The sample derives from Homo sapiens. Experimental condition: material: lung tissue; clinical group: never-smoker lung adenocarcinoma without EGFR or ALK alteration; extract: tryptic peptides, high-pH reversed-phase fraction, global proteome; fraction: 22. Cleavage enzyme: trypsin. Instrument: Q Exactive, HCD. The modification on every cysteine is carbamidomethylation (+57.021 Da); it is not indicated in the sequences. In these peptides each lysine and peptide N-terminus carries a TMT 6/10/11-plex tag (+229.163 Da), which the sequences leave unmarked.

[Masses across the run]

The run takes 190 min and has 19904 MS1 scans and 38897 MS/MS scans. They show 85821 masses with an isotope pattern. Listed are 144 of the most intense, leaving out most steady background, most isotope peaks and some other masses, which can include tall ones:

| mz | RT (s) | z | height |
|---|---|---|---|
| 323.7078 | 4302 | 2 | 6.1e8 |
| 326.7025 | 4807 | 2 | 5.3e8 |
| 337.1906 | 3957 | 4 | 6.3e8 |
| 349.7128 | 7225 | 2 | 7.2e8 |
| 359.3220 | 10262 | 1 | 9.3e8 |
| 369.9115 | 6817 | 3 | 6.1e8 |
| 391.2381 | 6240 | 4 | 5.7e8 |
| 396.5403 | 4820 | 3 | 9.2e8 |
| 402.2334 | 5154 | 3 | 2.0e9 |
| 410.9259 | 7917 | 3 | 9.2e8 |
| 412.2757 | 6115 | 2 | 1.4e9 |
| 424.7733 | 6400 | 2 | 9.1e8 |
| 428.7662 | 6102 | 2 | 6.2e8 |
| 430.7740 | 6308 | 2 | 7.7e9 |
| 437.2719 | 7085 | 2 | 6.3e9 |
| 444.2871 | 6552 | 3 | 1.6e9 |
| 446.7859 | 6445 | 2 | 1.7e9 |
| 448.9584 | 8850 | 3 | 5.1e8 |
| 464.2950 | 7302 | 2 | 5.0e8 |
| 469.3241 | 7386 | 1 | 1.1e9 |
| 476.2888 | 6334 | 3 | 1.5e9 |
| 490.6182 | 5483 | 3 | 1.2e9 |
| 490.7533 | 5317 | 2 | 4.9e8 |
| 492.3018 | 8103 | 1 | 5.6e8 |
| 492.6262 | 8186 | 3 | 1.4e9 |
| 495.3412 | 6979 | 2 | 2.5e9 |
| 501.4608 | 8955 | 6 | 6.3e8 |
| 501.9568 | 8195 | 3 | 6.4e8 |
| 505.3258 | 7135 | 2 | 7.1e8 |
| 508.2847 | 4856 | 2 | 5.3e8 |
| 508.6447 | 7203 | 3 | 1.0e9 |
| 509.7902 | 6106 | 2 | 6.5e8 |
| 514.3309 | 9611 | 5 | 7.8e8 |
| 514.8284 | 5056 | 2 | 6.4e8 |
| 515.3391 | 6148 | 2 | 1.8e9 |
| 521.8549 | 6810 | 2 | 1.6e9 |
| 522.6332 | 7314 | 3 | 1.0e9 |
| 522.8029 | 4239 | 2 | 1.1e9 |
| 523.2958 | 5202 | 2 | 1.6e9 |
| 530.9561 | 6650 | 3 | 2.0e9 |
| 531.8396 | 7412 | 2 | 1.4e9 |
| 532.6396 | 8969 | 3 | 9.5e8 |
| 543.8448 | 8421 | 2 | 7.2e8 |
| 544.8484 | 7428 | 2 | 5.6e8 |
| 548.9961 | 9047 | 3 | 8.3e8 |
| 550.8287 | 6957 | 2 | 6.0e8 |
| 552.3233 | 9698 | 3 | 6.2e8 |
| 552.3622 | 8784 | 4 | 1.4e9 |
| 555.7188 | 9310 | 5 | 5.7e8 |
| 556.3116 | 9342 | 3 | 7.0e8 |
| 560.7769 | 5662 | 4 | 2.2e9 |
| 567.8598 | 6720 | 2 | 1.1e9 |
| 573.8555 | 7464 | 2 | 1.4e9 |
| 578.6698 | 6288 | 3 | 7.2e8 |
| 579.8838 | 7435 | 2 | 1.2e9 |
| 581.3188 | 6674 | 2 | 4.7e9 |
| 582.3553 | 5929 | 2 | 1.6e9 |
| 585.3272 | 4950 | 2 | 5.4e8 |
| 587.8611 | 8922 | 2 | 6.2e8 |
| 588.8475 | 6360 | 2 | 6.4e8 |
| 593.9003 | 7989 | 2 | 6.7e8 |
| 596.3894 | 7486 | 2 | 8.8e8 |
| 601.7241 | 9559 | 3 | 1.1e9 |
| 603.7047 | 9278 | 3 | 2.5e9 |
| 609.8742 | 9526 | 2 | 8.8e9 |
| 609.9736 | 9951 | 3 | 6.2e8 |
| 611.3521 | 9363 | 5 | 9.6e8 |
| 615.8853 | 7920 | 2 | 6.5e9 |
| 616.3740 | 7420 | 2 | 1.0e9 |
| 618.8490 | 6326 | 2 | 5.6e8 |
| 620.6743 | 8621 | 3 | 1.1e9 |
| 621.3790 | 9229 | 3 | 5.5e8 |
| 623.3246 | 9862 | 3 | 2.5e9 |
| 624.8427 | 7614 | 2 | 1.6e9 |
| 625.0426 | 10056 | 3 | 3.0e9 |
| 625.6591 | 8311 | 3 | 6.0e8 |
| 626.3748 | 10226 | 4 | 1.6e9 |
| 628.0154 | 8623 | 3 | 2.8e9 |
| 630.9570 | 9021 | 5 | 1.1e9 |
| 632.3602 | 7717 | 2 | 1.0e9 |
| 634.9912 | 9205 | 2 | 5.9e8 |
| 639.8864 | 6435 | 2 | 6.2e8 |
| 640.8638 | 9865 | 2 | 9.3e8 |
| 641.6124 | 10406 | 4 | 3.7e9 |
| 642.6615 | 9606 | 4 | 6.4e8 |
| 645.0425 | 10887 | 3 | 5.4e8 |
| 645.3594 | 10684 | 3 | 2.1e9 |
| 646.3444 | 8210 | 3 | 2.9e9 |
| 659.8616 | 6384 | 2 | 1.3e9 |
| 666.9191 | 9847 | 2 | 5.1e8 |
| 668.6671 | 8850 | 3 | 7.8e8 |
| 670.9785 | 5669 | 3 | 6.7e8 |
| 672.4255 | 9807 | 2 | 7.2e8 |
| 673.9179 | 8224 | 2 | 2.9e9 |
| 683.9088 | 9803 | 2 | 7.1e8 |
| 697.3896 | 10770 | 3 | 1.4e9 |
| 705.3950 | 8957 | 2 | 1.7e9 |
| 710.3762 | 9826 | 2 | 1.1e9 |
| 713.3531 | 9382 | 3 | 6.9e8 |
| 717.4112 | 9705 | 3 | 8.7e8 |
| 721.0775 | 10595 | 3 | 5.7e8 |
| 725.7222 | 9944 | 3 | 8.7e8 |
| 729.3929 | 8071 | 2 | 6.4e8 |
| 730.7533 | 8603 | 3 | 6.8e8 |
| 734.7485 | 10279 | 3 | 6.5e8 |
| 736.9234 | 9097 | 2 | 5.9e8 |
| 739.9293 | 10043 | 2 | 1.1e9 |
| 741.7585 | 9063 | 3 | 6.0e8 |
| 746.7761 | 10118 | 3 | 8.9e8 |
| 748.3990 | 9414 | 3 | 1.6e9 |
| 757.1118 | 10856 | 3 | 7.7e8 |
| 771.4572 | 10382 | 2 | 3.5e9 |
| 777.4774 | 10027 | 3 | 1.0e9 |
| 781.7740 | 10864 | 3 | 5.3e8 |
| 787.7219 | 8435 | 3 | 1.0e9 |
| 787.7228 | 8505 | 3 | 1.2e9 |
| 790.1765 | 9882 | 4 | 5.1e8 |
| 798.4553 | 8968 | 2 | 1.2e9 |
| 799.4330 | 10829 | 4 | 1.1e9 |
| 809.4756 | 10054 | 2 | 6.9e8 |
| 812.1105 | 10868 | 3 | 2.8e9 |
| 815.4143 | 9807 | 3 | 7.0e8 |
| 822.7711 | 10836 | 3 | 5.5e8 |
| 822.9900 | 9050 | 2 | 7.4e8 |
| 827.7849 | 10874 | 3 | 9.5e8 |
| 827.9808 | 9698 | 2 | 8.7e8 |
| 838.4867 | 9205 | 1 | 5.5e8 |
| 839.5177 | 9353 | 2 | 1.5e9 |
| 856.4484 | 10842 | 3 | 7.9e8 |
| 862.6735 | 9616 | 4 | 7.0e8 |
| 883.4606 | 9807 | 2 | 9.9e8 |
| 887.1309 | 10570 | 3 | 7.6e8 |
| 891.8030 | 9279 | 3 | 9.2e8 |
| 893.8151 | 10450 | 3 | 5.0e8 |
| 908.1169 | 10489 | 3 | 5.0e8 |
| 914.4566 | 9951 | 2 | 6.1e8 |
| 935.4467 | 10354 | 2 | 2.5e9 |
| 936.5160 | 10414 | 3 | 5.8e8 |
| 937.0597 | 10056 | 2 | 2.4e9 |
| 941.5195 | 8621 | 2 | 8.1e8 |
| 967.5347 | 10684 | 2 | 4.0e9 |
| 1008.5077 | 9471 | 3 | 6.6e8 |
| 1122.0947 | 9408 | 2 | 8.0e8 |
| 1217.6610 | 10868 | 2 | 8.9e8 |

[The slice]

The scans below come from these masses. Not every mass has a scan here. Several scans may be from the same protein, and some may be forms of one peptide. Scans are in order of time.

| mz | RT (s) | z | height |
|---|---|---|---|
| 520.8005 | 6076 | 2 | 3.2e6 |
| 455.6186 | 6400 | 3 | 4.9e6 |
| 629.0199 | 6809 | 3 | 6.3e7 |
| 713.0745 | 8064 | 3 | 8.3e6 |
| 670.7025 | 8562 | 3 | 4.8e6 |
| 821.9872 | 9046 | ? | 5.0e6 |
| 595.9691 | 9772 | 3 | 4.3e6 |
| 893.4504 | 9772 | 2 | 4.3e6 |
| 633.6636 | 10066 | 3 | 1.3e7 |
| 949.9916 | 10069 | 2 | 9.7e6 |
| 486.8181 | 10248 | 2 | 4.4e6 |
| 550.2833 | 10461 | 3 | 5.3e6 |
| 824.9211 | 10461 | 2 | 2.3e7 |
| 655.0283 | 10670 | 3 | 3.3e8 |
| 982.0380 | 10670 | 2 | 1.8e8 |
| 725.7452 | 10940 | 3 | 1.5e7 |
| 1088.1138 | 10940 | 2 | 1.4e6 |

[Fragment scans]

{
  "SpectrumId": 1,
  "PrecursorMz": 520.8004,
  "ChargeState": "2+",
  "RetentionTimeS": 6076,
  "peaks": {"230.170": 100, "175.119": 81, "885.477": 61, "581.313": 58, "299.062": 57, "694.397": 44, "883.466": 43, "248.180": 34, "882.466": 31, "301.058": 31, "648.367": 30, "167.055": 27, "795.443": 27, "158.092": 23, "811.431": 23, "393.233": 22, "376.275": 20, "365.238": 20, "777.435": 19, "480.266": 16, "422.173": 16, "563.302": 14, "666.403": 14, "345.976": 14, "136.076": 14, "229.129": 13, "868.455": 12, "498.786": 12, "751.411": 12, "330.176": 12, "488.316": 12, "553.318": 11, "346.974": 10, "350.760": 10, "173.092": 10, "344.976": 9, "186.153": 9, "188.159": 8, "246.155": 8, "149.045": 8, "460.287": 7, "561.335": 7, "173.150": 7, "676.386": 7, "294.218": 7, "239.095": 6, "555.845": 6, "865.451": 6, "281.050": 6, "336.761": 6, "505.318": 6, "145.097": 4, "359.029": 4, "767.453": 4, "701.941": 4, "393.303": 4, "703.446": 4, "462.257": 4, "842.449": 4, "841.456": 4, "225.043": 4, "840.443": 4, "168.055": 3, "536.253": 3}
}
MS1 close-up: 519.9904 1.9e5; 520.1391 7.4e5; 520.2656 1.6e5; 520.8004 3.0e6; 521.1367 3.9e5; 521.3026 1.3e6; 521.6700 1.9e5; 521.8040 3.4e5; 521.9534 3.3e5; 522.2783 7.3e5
Assignments: 175.119 y1 +R; 246.155 y2 +A; 460.287 y4 +LT; 561.335 y5 +T; 648.367 y6 +S; 393.233 b1 +Y; 480.266 b2 +S; 581.313 b3 +T; 694.397 b4 +L; 795.443 b5 +T; 158.092 y1-NH3; 229.129 y2-NH3; 330.176 y3-NH3; 462.257 b2-H2O; 563.302 b3-H2O; 676.386 b4-H2O; 777.435 b5-H2O; 365.238 a1; 553.318 a3; 666.403 a4; 767.453 a5; 136.076 Y immonium; 230.170 whole tag
Leading candidate: YSTLTAR - very strong, 99%

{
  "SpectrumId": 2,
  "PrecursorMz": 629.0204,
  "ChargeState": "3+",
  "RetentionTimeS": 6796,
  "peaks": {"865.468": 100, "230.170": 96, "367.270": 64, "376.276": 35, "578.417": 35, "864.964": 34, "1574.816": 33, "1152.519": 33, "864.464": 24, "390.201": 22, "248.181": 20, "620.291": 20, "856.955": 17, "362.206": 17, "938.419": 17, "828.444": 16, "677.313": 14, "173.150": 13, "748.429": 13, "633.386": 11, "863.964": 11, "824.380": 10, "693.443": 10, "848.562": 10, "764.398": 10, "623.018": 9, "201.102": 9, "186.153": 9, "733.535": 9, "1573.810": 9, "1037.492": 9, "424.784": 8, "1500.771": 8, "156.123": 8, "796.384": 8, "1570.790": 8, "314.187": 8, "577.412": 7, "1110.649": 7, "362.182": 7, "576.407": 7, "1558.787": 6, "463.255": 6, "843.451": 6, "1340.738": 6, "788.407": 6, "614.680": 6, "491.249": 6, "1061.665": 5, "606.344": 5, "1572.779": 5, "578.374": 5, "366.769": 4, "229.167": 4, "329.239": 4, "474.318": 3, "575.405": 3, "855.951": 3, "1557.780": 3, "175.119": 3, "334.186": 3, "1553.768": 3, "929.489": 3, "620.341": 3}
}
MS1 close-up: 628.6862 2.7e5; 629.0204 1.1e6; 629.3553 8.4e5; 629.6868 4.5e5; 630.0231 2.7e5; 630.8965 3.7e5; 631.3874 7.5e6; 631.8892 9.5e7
Assignments: 376.276 y1 +K; 733.535 y2 +K; 367.270 y2²⁺; 848.562 y3 +D; 424.784 y3²⁺; 474.318 y4²⁺ +V; 1061.665 y5 +N; 633.386 y7²⁺ +GF; 748.429 y9²⁺ +TE; 390.201 b1 +C; 491.249 b2 +T; 620.291 b3 +E; 677.313 b4 +G; 824.380 b5 +F; 938.419 b6 +N; 1037.492 b7 +V; 1152.519 b8 +D; 362.206 a1; 463.255 a2; 796.384 a5; 623.018 parent-H2O³⁺; 230.170 whole tag
Leading candidate: CTEGFNVDKK - very strong, 99%

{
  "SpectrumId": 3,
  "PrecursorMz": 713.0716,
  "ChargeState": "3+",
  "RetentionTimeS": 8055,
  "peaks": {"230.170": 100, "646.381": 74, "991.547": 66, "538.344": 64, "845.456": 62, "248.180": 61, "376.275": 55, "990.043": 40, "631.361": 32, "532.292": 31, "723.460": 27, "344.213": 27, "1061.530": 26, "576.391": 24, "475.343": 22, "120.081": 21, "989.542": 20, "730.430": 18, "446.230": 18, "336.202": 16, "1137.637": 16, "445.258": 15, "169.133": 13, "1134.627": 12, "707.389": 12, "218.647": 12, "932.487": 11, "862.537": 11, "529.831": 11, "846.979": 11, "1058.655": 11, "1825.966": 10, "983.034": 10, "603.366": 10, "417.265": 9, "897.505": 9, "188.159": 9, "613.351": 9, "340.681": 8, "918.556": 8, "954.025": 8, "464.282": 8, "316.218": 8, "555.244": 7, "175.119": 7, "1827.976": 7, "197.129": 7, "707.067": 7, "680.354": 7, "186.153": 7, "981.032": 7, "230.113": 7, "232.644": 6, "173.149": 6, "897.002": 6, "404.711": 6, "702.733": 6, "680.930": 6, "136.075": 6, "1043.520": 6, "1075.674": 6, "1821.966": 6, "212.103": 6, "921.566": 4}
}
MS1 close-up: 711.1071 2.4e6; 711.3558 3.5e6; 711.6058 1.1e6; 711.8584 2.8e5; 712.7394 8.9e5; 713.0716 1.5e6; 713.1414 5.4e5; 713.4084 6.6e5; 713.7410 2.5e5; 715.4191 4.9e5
Assignments: 376.275 y1 +K; 475.343 y2 +V; 576.391 y3 +T; 723.460 y4 +F; 1075.674 y7 +PVR; 538.344 y7²⁺; 646.381 y9²⁺ +SE; 897.002 y14²⁺; 344.213 b1 +N; 445.258 b2 +T; 532.292 b3 +S; 631.361 b4 +V; 730.430 b5 +V; 845.456 b6 +D; 932.487 b7 +S; 1061.530 b8 +E; 862.537 y5-NH3; 1058.655 y7-NH3; 529.831 y7-NH3²⁺; 613.351 b4-H2O; 1043.520 b8-H2O; 316.218 a1; 417.265 a2; 603.366 a4; 707.067 parent-NH3³⁺; 169.133 int(PV-CO); 197.129 int(PV); 120.081 F immonium; 230.170 whole tag; 897.505 y14²⁺ iso1
Leading candidate: NTSVVDSEPVRFTVK isolated at M+1 - very strong, 99%

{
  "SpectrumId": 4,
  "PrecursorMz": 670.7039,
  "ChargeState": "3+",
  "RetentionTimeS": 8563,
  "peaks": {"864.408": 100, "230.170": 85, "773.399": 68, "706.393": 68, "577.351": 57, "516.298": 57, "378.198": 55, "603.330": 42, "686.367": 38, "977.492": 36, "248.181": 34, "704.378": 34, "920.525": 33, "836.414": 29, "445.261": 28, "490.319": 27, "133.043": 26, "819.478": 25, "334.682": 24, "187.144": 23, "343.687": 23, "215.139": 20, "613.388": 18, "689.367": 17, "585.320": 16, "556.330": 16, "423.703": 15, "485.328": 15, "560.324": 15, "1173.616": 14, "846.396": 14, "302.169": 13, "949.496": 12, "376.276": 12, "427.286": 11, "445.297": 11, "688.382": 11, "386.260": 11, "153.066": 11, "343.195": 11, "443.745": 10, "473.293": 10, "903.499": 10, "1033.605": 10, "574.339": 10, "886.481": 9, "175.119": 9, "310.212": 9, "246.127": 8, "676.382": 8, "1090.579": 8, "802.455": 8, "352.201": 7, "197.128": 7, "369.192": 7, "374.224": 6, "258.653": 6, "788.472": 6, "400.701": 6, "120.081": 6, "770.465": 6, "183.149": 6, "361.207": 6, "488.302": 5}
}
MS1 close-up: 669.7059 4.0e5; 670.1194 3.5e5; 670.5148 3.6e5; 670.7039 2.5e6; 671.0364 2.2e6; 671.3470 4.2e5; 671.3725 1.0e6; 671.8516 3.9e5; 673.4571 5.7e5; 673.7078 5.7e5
Assignments: 490.319 y2 +KN; 577.351 y3 +S; 706.393 y4 +E; 819.478 y5 +I; 920.525 y6 +T; 1033.605 y7 +L; 374.224 b2 +GS; 445.261 b3 +A; 516.298 b4 +A; 603.330 b5 +S; 704.378 b6 +T; 864.408 b7 +C; 977.492 b8 +I; 1090.579 b9 +L; 473.293 y2-NH3; 560.324 y3-NH3; 688.382 y4-H2O; 689.367 y4-NH3; 802.455 y5-NH3; 903.499 y6-NH3; 585.320 b5-H2O; 686.367 b6-H2O; 846.396 b7-H2O; 1173.616 b10-H2O; 488.302 a4; 676.382 a6; 836.414 a7; 949.496 a8; 187.144 int(LT-CO); 197.128 int(LT-H2O); 215.139 int(LT); 427.286 int(SK-H2O); 445.297 int(SK); 556.330 int(ESK-H2O); 574.339 int(ESK); 133.043 C(cam) immonium; 230.170 whole tag
Leading candidate: GSAASTCILTIESKN - very strong, 99%

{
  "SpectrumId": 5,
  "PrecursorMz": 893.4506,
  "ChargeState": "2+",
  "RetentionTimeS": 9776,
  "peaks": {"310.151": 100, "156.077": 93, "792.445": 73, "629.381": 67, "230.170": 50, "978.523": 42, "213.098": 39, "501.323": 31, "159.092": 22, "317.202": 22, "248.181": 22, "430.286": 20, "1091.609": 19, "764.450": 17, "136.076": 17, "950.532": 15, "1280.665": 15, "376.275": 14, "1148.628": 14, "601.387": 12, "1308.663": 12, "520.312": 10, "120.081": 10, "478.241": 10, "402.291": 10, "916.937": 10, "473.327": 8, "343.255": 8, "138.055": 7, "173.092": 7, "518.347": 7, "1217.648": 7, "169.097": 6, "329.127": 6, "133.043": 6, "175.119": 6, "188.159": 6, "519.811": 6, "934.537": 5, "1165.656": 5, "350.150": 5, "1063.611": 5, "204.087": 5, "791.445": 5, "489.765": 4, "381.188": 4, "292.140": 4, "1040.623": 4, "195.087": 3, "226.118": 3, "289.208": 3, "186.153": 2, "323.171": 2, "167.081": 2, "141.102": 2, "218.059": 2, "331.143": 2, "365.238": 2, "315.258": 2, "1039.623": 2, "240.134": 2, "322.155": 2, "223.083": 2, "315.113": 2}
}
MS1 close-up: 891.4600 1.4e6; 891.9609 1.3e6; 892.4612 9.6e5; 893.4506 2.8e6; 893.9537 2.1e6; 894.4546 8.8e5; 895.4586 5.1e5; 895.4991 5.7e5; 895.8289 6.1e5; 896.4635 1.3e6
Assignments: 156.077 y1 +H; 213.098 y2 +G; 310.151 y3 +P; 381.188 y4 +A; 478.241 y5 +P; 317.202 b1 +S; 430.286 b2 +I; 501.323 b3 +A; 629.381 b4 +Q; 792.445 b5 +Y; 978.523 b6 +W; 1091.609 b7 +L; 1148.628 b8 +G; 1308.663 b9 +C; 195.087 y2-H2O; 292.140 y3-H2O; 289.208 a1; 402.291 a2; 473.327 a3; 601.387 a4; 764.450 a5; 950.532 a6; 1063.611 a7; 1280.665 a9; 141.102 int(PA-CO); 169.097 int(PA); 218.059 int(GC); 226.118 int(APG); 315.113 int(GCP); 322.155 int(YW-CO); 323.171 int(PAPG); 329.127 int(CPA); 331.143 int(LGC); 350.150 int(YW); 133.043 C(cam) immonium; 136.076 Y immonium; 159.092 W immonium; 230.170 whole tag
Leading candidate: SIAQYWLGCPAPGH - very strong, 99%

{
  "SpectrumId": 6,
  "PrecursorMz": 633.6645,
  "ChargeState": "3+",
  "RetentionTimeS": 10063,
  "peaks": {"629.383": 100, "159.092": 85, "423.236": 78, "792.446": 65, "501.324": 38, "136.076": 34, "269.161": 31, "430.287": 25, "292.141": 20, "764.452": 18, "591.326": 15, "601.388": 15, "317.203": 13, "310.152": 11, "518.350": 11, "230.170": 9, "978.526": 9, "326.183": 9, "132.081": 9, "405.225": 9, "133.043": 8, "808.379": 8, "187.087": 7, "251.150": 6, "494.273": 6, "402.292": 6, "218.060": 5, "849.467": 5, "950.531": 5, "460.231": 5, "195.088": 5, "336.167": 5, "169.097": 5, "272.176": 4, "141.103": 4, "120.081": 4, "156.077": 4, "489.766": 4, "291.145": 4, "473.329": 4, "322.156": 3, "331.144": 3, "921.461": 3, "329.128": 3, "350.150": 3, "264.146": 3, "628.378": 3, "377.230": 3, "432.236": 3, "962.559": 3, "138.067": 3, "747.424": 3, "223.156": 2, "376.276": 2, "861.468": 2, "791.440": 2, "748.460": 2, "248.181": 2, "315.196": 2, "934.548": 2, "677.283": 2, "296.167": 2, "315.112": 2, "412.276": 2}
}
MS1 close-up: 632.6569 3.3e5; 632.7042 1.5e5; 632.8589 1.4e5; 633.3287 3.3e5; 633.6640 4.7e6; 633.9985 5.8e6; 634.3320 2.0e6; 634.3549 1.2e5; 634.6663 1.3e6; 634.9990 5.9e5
Relative to scan 5, the neutral mass is about 113.09 Da heavier. Shared peaks include that scan's b1, b2, b3, b4, b5 and b6. Shifted by that mass: that scan's y1 to 269.161 (y2 here), y2 to 326.183 (y3 here), y3 to 423.236 (y4 here), y4 to 494.273 (y5 here), y5 to 591.326 (y6 here).
Assignments: 269.161 y2 +HL; 326.183 y3 +G; 423.236 y4 +P; 494.273 y5 +A; 591.326 y6 +P; 296.167 y6²⁺; 808.379 y8 +GC; 921.461 y9 +L; 317.203 b1 +S; 430.287 b2 +I; 501.324 b3 +A; 629.383 b4 +Q; 792.446 b5 +Y; 978.526 b6 +W; 251.150 y2-H2O; 405.225 y4-H2O; 412.276 b2-H2O; 402.292 a2; 473.329 a3; 601.388 a4; 764.452 a5; 950.531 a6; 141.103 int(PA-CO); 169.097 int(PA); 195.088 int(GH); 218.060 int(GC); 292.141 int(PGH); 315.112 int(GCP); 322.156 int(YW-CO); 329.128 int(CPA); 331.144 int(LGC); 350.150 int(YW); 460.231 int(PAPGH); 133.043 C(cam) immonium; 136.076 Y immonium; 159.092 W immonium; 230.170 whole tag
Leading candidate: SIAQYWLGCPAPGHL - very strong, 99%

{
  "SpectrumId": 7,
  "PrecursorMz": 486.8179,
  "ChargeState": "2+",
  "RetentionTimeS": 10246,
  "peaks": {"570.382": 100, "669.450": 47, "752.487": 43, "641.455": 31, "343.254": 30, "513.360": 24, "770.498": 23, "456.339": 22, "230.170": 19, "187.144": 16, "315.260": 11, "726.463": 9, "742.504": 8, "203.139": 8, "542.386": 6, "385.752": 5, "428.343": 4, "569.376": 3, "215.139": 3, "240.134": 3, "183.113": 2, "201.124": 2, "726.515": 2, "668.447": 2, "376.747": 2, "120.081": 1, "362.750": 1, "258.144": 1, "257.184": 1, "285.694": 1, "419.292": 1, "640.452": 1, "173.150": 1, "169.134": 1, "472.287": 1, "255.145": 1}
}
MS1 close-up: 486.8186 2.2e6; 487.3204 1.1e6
Assignments: 203.139 y2 +IA; 343.254 b1 +L; 456.339 b2 +L; 513.360 b3 +G; 570.382 b4 +G; 669.450 b5 +V; 770.498 b6 +T; 752.487 b6-H2O; 315.260 a1; 428.343 a2; 542.386 a4; 641.455 a5; 742.504 a6; 183.113 int(VT-H2O); 187.144 int(TI-CO); 201.124 int(VT); 215.139 int(TI); 240.134 int(GVT-H2O); 258.144 int(GVT); 230.170 whole tag
Leading candidate: LLGGVTIA - very strong, 99%

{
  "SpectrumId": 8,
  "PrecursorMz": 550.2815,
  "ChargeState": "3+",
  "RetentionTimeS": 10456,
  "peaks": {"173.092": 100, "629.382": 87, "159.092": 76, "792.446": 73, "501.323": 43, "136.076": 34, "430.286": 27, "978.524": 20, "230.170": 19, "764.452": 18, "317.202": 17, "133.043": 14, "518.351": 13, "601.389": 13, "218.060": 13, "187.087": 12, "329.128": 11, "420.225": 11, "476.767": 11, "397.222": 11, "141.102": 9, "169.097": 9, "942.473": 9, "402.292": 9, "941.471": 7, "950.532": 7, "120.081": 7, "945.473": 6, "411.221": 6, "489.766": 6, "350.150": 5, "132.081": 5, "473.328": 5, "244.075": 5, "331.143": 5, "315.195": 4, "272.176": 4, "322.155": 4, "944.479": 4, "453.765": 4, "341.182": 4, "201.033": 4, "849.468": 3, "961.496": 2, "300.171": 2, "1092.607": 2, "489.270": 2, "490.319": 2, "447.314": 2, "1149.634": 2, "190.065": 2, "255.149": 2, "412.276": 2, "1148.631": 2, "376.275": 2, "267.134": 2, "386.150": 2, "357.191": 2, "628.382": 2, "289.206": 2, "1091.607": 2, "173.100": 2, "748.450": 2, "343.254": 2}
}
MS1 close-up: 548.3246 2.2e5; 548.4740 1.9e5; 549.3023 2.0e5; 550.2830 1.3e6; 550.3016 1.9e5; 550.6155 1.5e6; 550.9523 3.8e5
Against scan 5, the neutral mass is about 137.06 Da lighter. Shared peaks include that scan's b1, b2, b3, b4, b5, b6, b7 and b8. Shifted by that mass: that scan's y3 to 173.092 (y2 here), y5 to 341.182 (y4 here).
Assignments: 173.092 y2 +PG; 341.182 y4 +PA; 317.202 b1 +S; 430.286 b2 +I; 501.323 b3 +A; 629.382 b4 +Q; 792.446 b5 +Y; 978.524 b6 +W; 1091.607 b7 +L; 1148.631 b8 +G; 412.276 b2-H2O; 961.496 b6-NH3; 289.206 a1; 402.292 a2; 473.328 a3; 601.389 a4; 764.452 a5; 950.532 a6; 141.102 int(PA-CO); 169.097 int(PA); 190.065 int(GC-CO); 218.060 int(GC); 272.176 int(WL-CO); 300.171 int(WL); 322.155 int(YW-CO); 329.128 int(CPA); 331.143 int(LGC); 350.150 int(YW); 357.191 int(WLG); 386.150 int(GCPA); 133.043 C(cam) immonium; 136.076 Y immonium; 159.092 W immonium; 230.170 whole tag; 1092.607 b7 iso1; 1149.634 b8 iso1
Leading candidate: SIAQYWLGCPAPG - very strong, 99%

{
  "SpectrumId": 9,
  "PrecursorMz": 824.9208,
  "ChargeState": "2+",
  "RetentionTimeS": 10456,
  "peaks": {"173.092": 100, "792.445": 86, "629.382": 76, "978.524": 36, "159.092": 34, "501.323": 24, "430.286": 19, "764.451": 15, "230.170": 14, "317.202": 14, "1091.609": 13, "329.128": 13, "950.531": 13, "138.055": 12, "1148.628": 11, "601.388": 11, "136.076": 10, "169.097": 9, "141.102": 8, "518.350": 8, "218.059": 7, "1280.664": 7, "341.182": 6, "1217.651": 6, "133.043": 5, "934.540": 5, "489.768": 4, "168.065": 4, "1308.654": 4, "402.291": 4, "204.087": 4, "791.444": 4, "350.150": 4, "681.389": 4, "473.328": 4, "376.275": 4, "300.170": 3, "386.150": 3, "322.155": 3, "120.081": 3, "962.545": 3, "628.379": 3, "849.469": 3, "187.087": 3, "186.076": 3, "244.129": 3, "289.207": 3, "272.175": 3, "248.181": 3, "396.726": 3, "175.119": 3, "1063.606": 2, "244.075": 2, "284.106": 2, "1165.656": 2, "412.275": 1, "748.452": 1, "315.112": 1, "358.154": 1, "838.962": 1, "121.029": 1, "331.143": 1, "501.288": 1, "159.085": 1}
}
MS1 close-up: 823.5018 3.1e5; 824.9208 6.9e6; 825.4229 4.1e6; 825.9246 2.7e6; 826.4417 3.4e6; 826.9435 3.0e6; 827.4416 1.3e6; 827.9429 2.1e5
Same neutral mass as scan 8, in a different charge state and at about the same time. The peaks in common include scan 8's b3, b4, b5, b6, b7, b8, y2 and y4.
Assignments: 173.092 y2 +PG; 244.129 y3 +A; 341.182 y4 +P; 317.202 b1 +S; 430.286 b2 +I; 501.323 b3 +A; 629.382 b4 +Q; 792.445 b5 +Y; 978.524 b6 +W; 1091.609 b7 +L; 1148.628 b8 +G; 1308.654 b9 +C; 412.275 b2-H2O; 289.207 a1; 402.291 a2; 473.328 a3; 601.388 a4; 764.451 a5; 950.531 a6; 1280.664 a9; 141.102 int(PA-CO); 169.097 int(PA); 218.059 int(GC); 272.175 int(WL-CO); 300.170 int(WL); 315.112 int(GCP); 322.155 int(YW-CO); 329.128 int(CPA); 331.143 int(LGC); 350.150 int(YW); 386.150 int(GCPA); 133.043 C(cam) immonium; 136.076 Y immonium; 159.092 W immonium; 230.170 whole tag
Leading candidate: SIAQYWLGCPAPG - very strong, 99%

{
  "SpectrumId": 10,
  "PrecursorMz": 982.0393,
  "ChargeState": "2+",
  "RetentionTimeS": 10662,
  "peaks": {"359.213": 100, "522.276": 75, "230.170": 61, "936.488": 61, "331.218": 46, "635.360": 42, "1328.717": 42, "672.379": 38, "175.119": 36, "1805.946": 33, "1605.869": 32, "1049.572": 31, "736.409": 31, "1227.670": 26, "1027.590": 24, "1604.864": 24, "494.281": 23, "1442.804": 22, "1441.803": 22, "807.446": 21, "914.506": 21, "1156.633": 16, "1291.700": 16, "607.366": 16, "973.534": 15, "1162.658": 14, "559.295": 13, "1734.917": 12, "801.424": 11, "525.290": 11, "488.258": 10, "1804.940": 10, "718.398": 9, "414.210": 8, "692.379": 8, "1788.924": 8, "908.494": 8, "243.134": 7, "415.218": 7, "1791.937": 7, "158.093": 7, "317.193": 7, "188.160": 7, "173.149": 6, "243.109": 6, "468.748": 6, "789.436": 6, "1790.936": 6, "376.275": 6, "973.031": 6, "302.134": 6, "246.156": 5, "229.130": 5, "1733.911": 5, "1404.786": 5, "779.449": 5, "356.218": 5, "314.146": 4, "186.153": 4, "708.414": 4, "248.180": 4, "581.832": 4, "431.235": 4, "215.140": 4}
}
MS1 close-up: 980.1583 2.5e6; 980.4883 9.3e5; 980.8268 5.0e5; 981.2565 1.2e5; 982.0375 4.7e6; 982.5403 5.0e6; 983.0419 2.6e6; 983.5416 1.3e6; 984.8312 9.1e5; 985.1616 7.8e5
Assignments: 175.119 y1 +R; 246.156 y2 +A; 317.193 y3 +A; 431.235 y4 +N; 488.258 y5 +G; 559.295 y6 +A; 672.379 y7 +L; 801.424 y8 +E; 914.506 y9 +L; 1027.590 y10 +I; 1156.633 y11 +E; 1227.670 y12 +A; 1328.717 y13 +T; 1441.803 y14 +L; 1604.864 y15 +Y; 359.213 b1 +E; 522.276 b2 +Y; 635.360 b3 +L; 736.409 b4 +T; 807.446 b5 +A; 936.488 b6 +E; 1049.572 b7 +I; 1162.658 b8 +L; 1291.700 b9 +E; 1404.786 b10 +L; 158.093 y1-NH3; 229.130 y2-NH3; 414.210 y4-NH3; 718.398 b4-H2O; 789.436 b5-H2O; 331.218 a1; 494.281 a2; 607.366 a3; 708.414 a4; 779.449 a5; 908.494 a6; 973.031 parent-H2O²⁺; 973.534 parent-NH3²⁺; 215.140 int(LT); 243.109 int(AGN); 243.134 int(EI); 302.134 int(TAE); 314.146 int(AGNA); 356.218 int(EIL); 415.218 int(LTAE); 230.170 whole tag; 1442.804 y14 iso1; 1605.869 y15 iso1
Leading candidate: EYLTAEILELAGNAAR - very strong, 99%

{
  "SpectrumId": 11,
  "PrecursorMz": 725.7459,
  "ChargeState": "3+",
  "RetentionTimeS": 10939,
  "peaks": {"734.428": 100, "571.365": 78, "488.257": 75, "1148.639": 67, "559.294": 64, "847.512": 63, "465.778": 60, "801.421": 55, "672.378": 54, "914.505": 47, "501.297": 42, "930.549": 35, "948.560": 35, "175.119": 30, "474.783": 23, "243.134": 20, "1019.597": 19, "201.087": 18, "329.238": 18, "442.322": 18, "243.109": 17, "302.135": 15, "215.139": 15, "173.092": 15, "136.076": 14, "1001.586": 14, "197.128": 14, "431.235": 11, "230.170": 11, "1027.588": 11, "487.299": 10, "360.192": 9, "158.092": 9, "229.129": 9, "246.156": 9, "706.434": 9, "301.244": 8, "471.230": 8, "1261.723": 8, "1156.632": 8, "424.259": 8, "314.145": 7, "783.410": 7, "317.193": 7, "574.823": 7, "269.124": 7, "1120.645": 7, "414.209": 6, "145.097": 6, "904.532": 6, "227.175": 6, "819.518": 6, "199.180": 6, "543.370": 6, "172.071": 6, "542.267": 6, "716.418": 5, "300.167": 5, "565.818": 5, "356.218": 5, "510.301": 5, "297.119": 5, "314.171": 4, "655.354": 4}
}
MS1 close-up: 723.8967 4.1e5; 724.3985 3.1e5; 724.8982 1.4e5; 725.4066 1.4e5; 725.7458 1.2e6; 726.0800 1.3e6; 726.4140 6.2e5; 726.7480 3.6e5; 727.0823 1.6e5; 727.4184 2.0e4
Against scan 10, this peptide measures about 212.15 Da heavier. The peaks in common include that scan's y4, y5, y6, y7, y8, y9, y10 and y11. Shifted by that mass: that scan's b1 to 571.365 (b3 here), b2 to 734.428 (b4 here), b3 to 847.512 (b5 here), b4 to 948.560 (b6 here), b5 to 1019.597 (b7 here).
Assignments: 175.119 y1 +R; 246.156 y2 +A; 317.193 y3 +A; 431.235 y4 +N; 488.257 y5 +G; 559.294 y6 +A; 672.378 y7 +L; 801.421 y8 +E; 914.505 y9 +L; 1027.588 y10 +I; 1156.632 y11 +E; 329.238 b1 +V; 442.322 b2 +L; 571.365 b3 +E; 734.428 b4 +Y; 847.512 b5 +L; 948.560 b6 +T; 1019.597 b7 +A; 1148.639 b8 +E; 1261.723 b9 +I; 158.092 y1-NH3; 229.129 y2-NH3; 300.167 y3-NH3; 414.209 y4-NH3; 471.230 y5-NH3; 542.267 y6-NH3; 655.354 y7-NH3; 783.410 y8-H2O; 716.418 b4-H2O; 930.549 b6-H2O; 1001.586 b7-H2O; 301.244 a1; 543.370 a3; 706.434 a4; 819.518 a5; 1120.645 a8; 145.097 int(TA-CO); 172.071 int(GN); 173.092 int(TA); 197.128 int(LT-H2O); 199.180 int(IL-CO); 201.087 int(AE); 215.139 int(LT); 227.175 int(IL); 243.109 int(AGN); 243.134 int(LE); 302.135 int(TAE); 314.145 int(AGNA); 314.171 int(AEI); 356.218 int(EIL); 136.076 Y immonium; 230.170 whole tag
Leading candidate: VLEYLTAEILELAGNAAR - very strong, 99%

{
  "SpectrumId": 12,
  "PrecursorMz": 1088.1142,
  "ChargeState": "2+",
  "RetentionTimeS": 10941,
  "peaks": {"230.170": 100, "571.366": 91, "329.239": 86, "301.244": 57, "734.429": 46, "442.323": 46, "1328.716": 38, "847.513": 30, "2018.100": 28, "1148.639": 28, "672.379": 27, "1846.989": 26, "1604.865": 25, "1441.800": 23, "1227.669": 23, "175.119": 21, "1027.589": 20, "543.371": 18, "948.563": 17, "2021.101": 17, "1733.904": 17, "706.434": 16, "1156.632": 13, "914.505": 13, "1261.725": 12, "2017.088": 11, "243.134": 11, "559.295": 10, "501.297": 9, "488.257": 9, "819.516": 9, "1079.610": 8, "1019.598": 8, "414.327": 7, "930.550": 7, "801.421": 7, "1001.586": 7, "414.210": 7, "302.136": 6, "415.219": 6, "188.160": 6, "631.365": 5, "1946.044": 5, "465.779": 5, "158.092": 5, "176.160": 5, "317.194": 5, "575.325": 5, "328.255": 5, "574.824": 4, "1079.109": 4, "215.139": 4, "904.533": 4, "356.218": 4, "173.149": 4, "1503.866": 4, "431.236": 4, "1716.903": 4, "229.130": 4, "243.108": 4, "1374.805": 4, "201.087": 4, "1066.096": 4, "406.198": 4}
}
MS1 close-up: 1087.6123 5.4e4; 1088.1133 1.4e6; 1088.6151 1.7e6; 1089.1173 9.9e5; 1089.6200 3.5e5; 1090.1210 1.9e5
Same neutral mass as scan 11, in a different charge state and at about the same time. Recurring here: that scan's y4, y5, y6, y7, y8, y9, y10 and y11.
Assignments: 175.119 y1 +R; 317.194 y3 +AA; 431.236 y4 +N; 488.257 y5 +G; 559.295 y6 +A; 672.379 y7 +L; 801.421 y8 +E; 914.505 y9 +L; 1027.589 y10 +I; 1156.632 y11 +E; 1227.669 y12 +A; 1328.716 y13 +T; 1441.800 y14 +L; 1604.865 y15 +Y; 1733.904 y16 +E; 1846.989 y17 +L; 329.239 b1 +V; 442.323 b2 +L; 571.366 b3 +E; 734.429 b4 +Y; 847.513 b5 +L; 948.563 b6 +T; 1019.598 b7 +A; 1148.639 b8 +E; 1261.725 b9 +I; 1374.805 b10 +L; 158.092 y1-NH3; 229.130 y2-NH3; 414.210 y4-NH3; 930.550 b6-H2O; 1001.586 b7-H2O; 301.244 a1; 414.327 a2; 543.371 a3; 706.434 a4; 819.516 a5; 1079.109 parent-H2O²⁺; 1079.610 parent-NH3²⁺; 201.087 int(AE); 215.139 int(LT); 243.108 int(AGN); 243.134 int(LE); 302.136 int(TAE); 356.218 int(EIL); 406.198 int(LEY); 415.219 int(LTAE); 230.170 whole tag
Leading candidate: VLEYLTAEILELAGNAAR - very strong, 99%

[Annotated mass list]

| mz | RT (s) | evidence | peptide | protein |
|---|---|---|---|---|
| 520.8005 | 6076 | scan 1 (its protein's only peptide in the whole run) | YSTLTAR | LMCD1 (rests on one peptide) |
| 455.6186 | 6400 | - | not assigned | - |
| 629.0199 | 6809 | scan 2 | CTEGFNVDKK | VTN |
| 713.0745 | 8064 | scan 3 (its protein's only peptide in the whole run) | NTSVVDSEPVRFTVK isolated at M+1 | NEXN (rests on one peptide) |
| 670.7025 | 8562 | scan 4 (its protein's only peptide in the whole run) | GSAASTCILTIESKN | NEXN (rests on one peptide) |
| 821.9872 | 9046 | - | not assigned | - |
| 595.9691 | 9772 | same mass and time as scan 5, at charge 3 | SIAQYWLGCPAPGH | VTN |
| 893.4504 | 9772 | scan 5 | SIAQYWLGCPAPGH | VTN |
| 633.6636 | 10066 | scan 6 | SIAQYWLGCPAPGHL | VTN |
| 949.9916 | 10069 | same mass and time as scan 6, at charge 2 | SIAQYWLGCPAPGHL | VTN |
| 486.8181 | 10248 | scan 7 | LLGGVTIA | H2AX (or a close relative) |
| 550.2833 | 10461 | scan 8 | SIAQYWLGCPAPG | VTN |
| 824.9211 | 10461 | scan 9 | SIAQYWLGCPAPG | VTN |
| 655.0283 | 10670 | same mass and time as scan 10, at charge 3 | EYLTAEILELAGNAAR | H2AX (or a close relative) |
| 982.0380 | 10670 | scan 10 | EYLTAEILELAGNAAR | H2AX (or a close relative) |
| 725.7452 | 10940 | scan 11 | VLEYLTAEILELAGNAAR | H2AX (or a close relative) |
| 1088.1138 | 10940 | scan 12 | VLEYLTAEILELAGNAAR | H2AX (or a close relative) |

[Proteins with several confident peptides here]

- Scans 2, 5, 6, 8 and 9: 4 peptides of Vitronectin (VTN, P04004). These scans cover residues 28-37 and 464-478 of its 478 residues.
- Scans 3 and 4: 2 peptides of Nexilin (NEXN, Q0ZGT2). These scans cover residues 590-604 and 661-675 of its 675 residues.
- Scans 7, 10, 11 and 12: 3 peptides of Histone H2AX (H2AX, P16104). These scans cover residues 55-72 and 97-104 of its 143 residues. Each could also come from a close relative.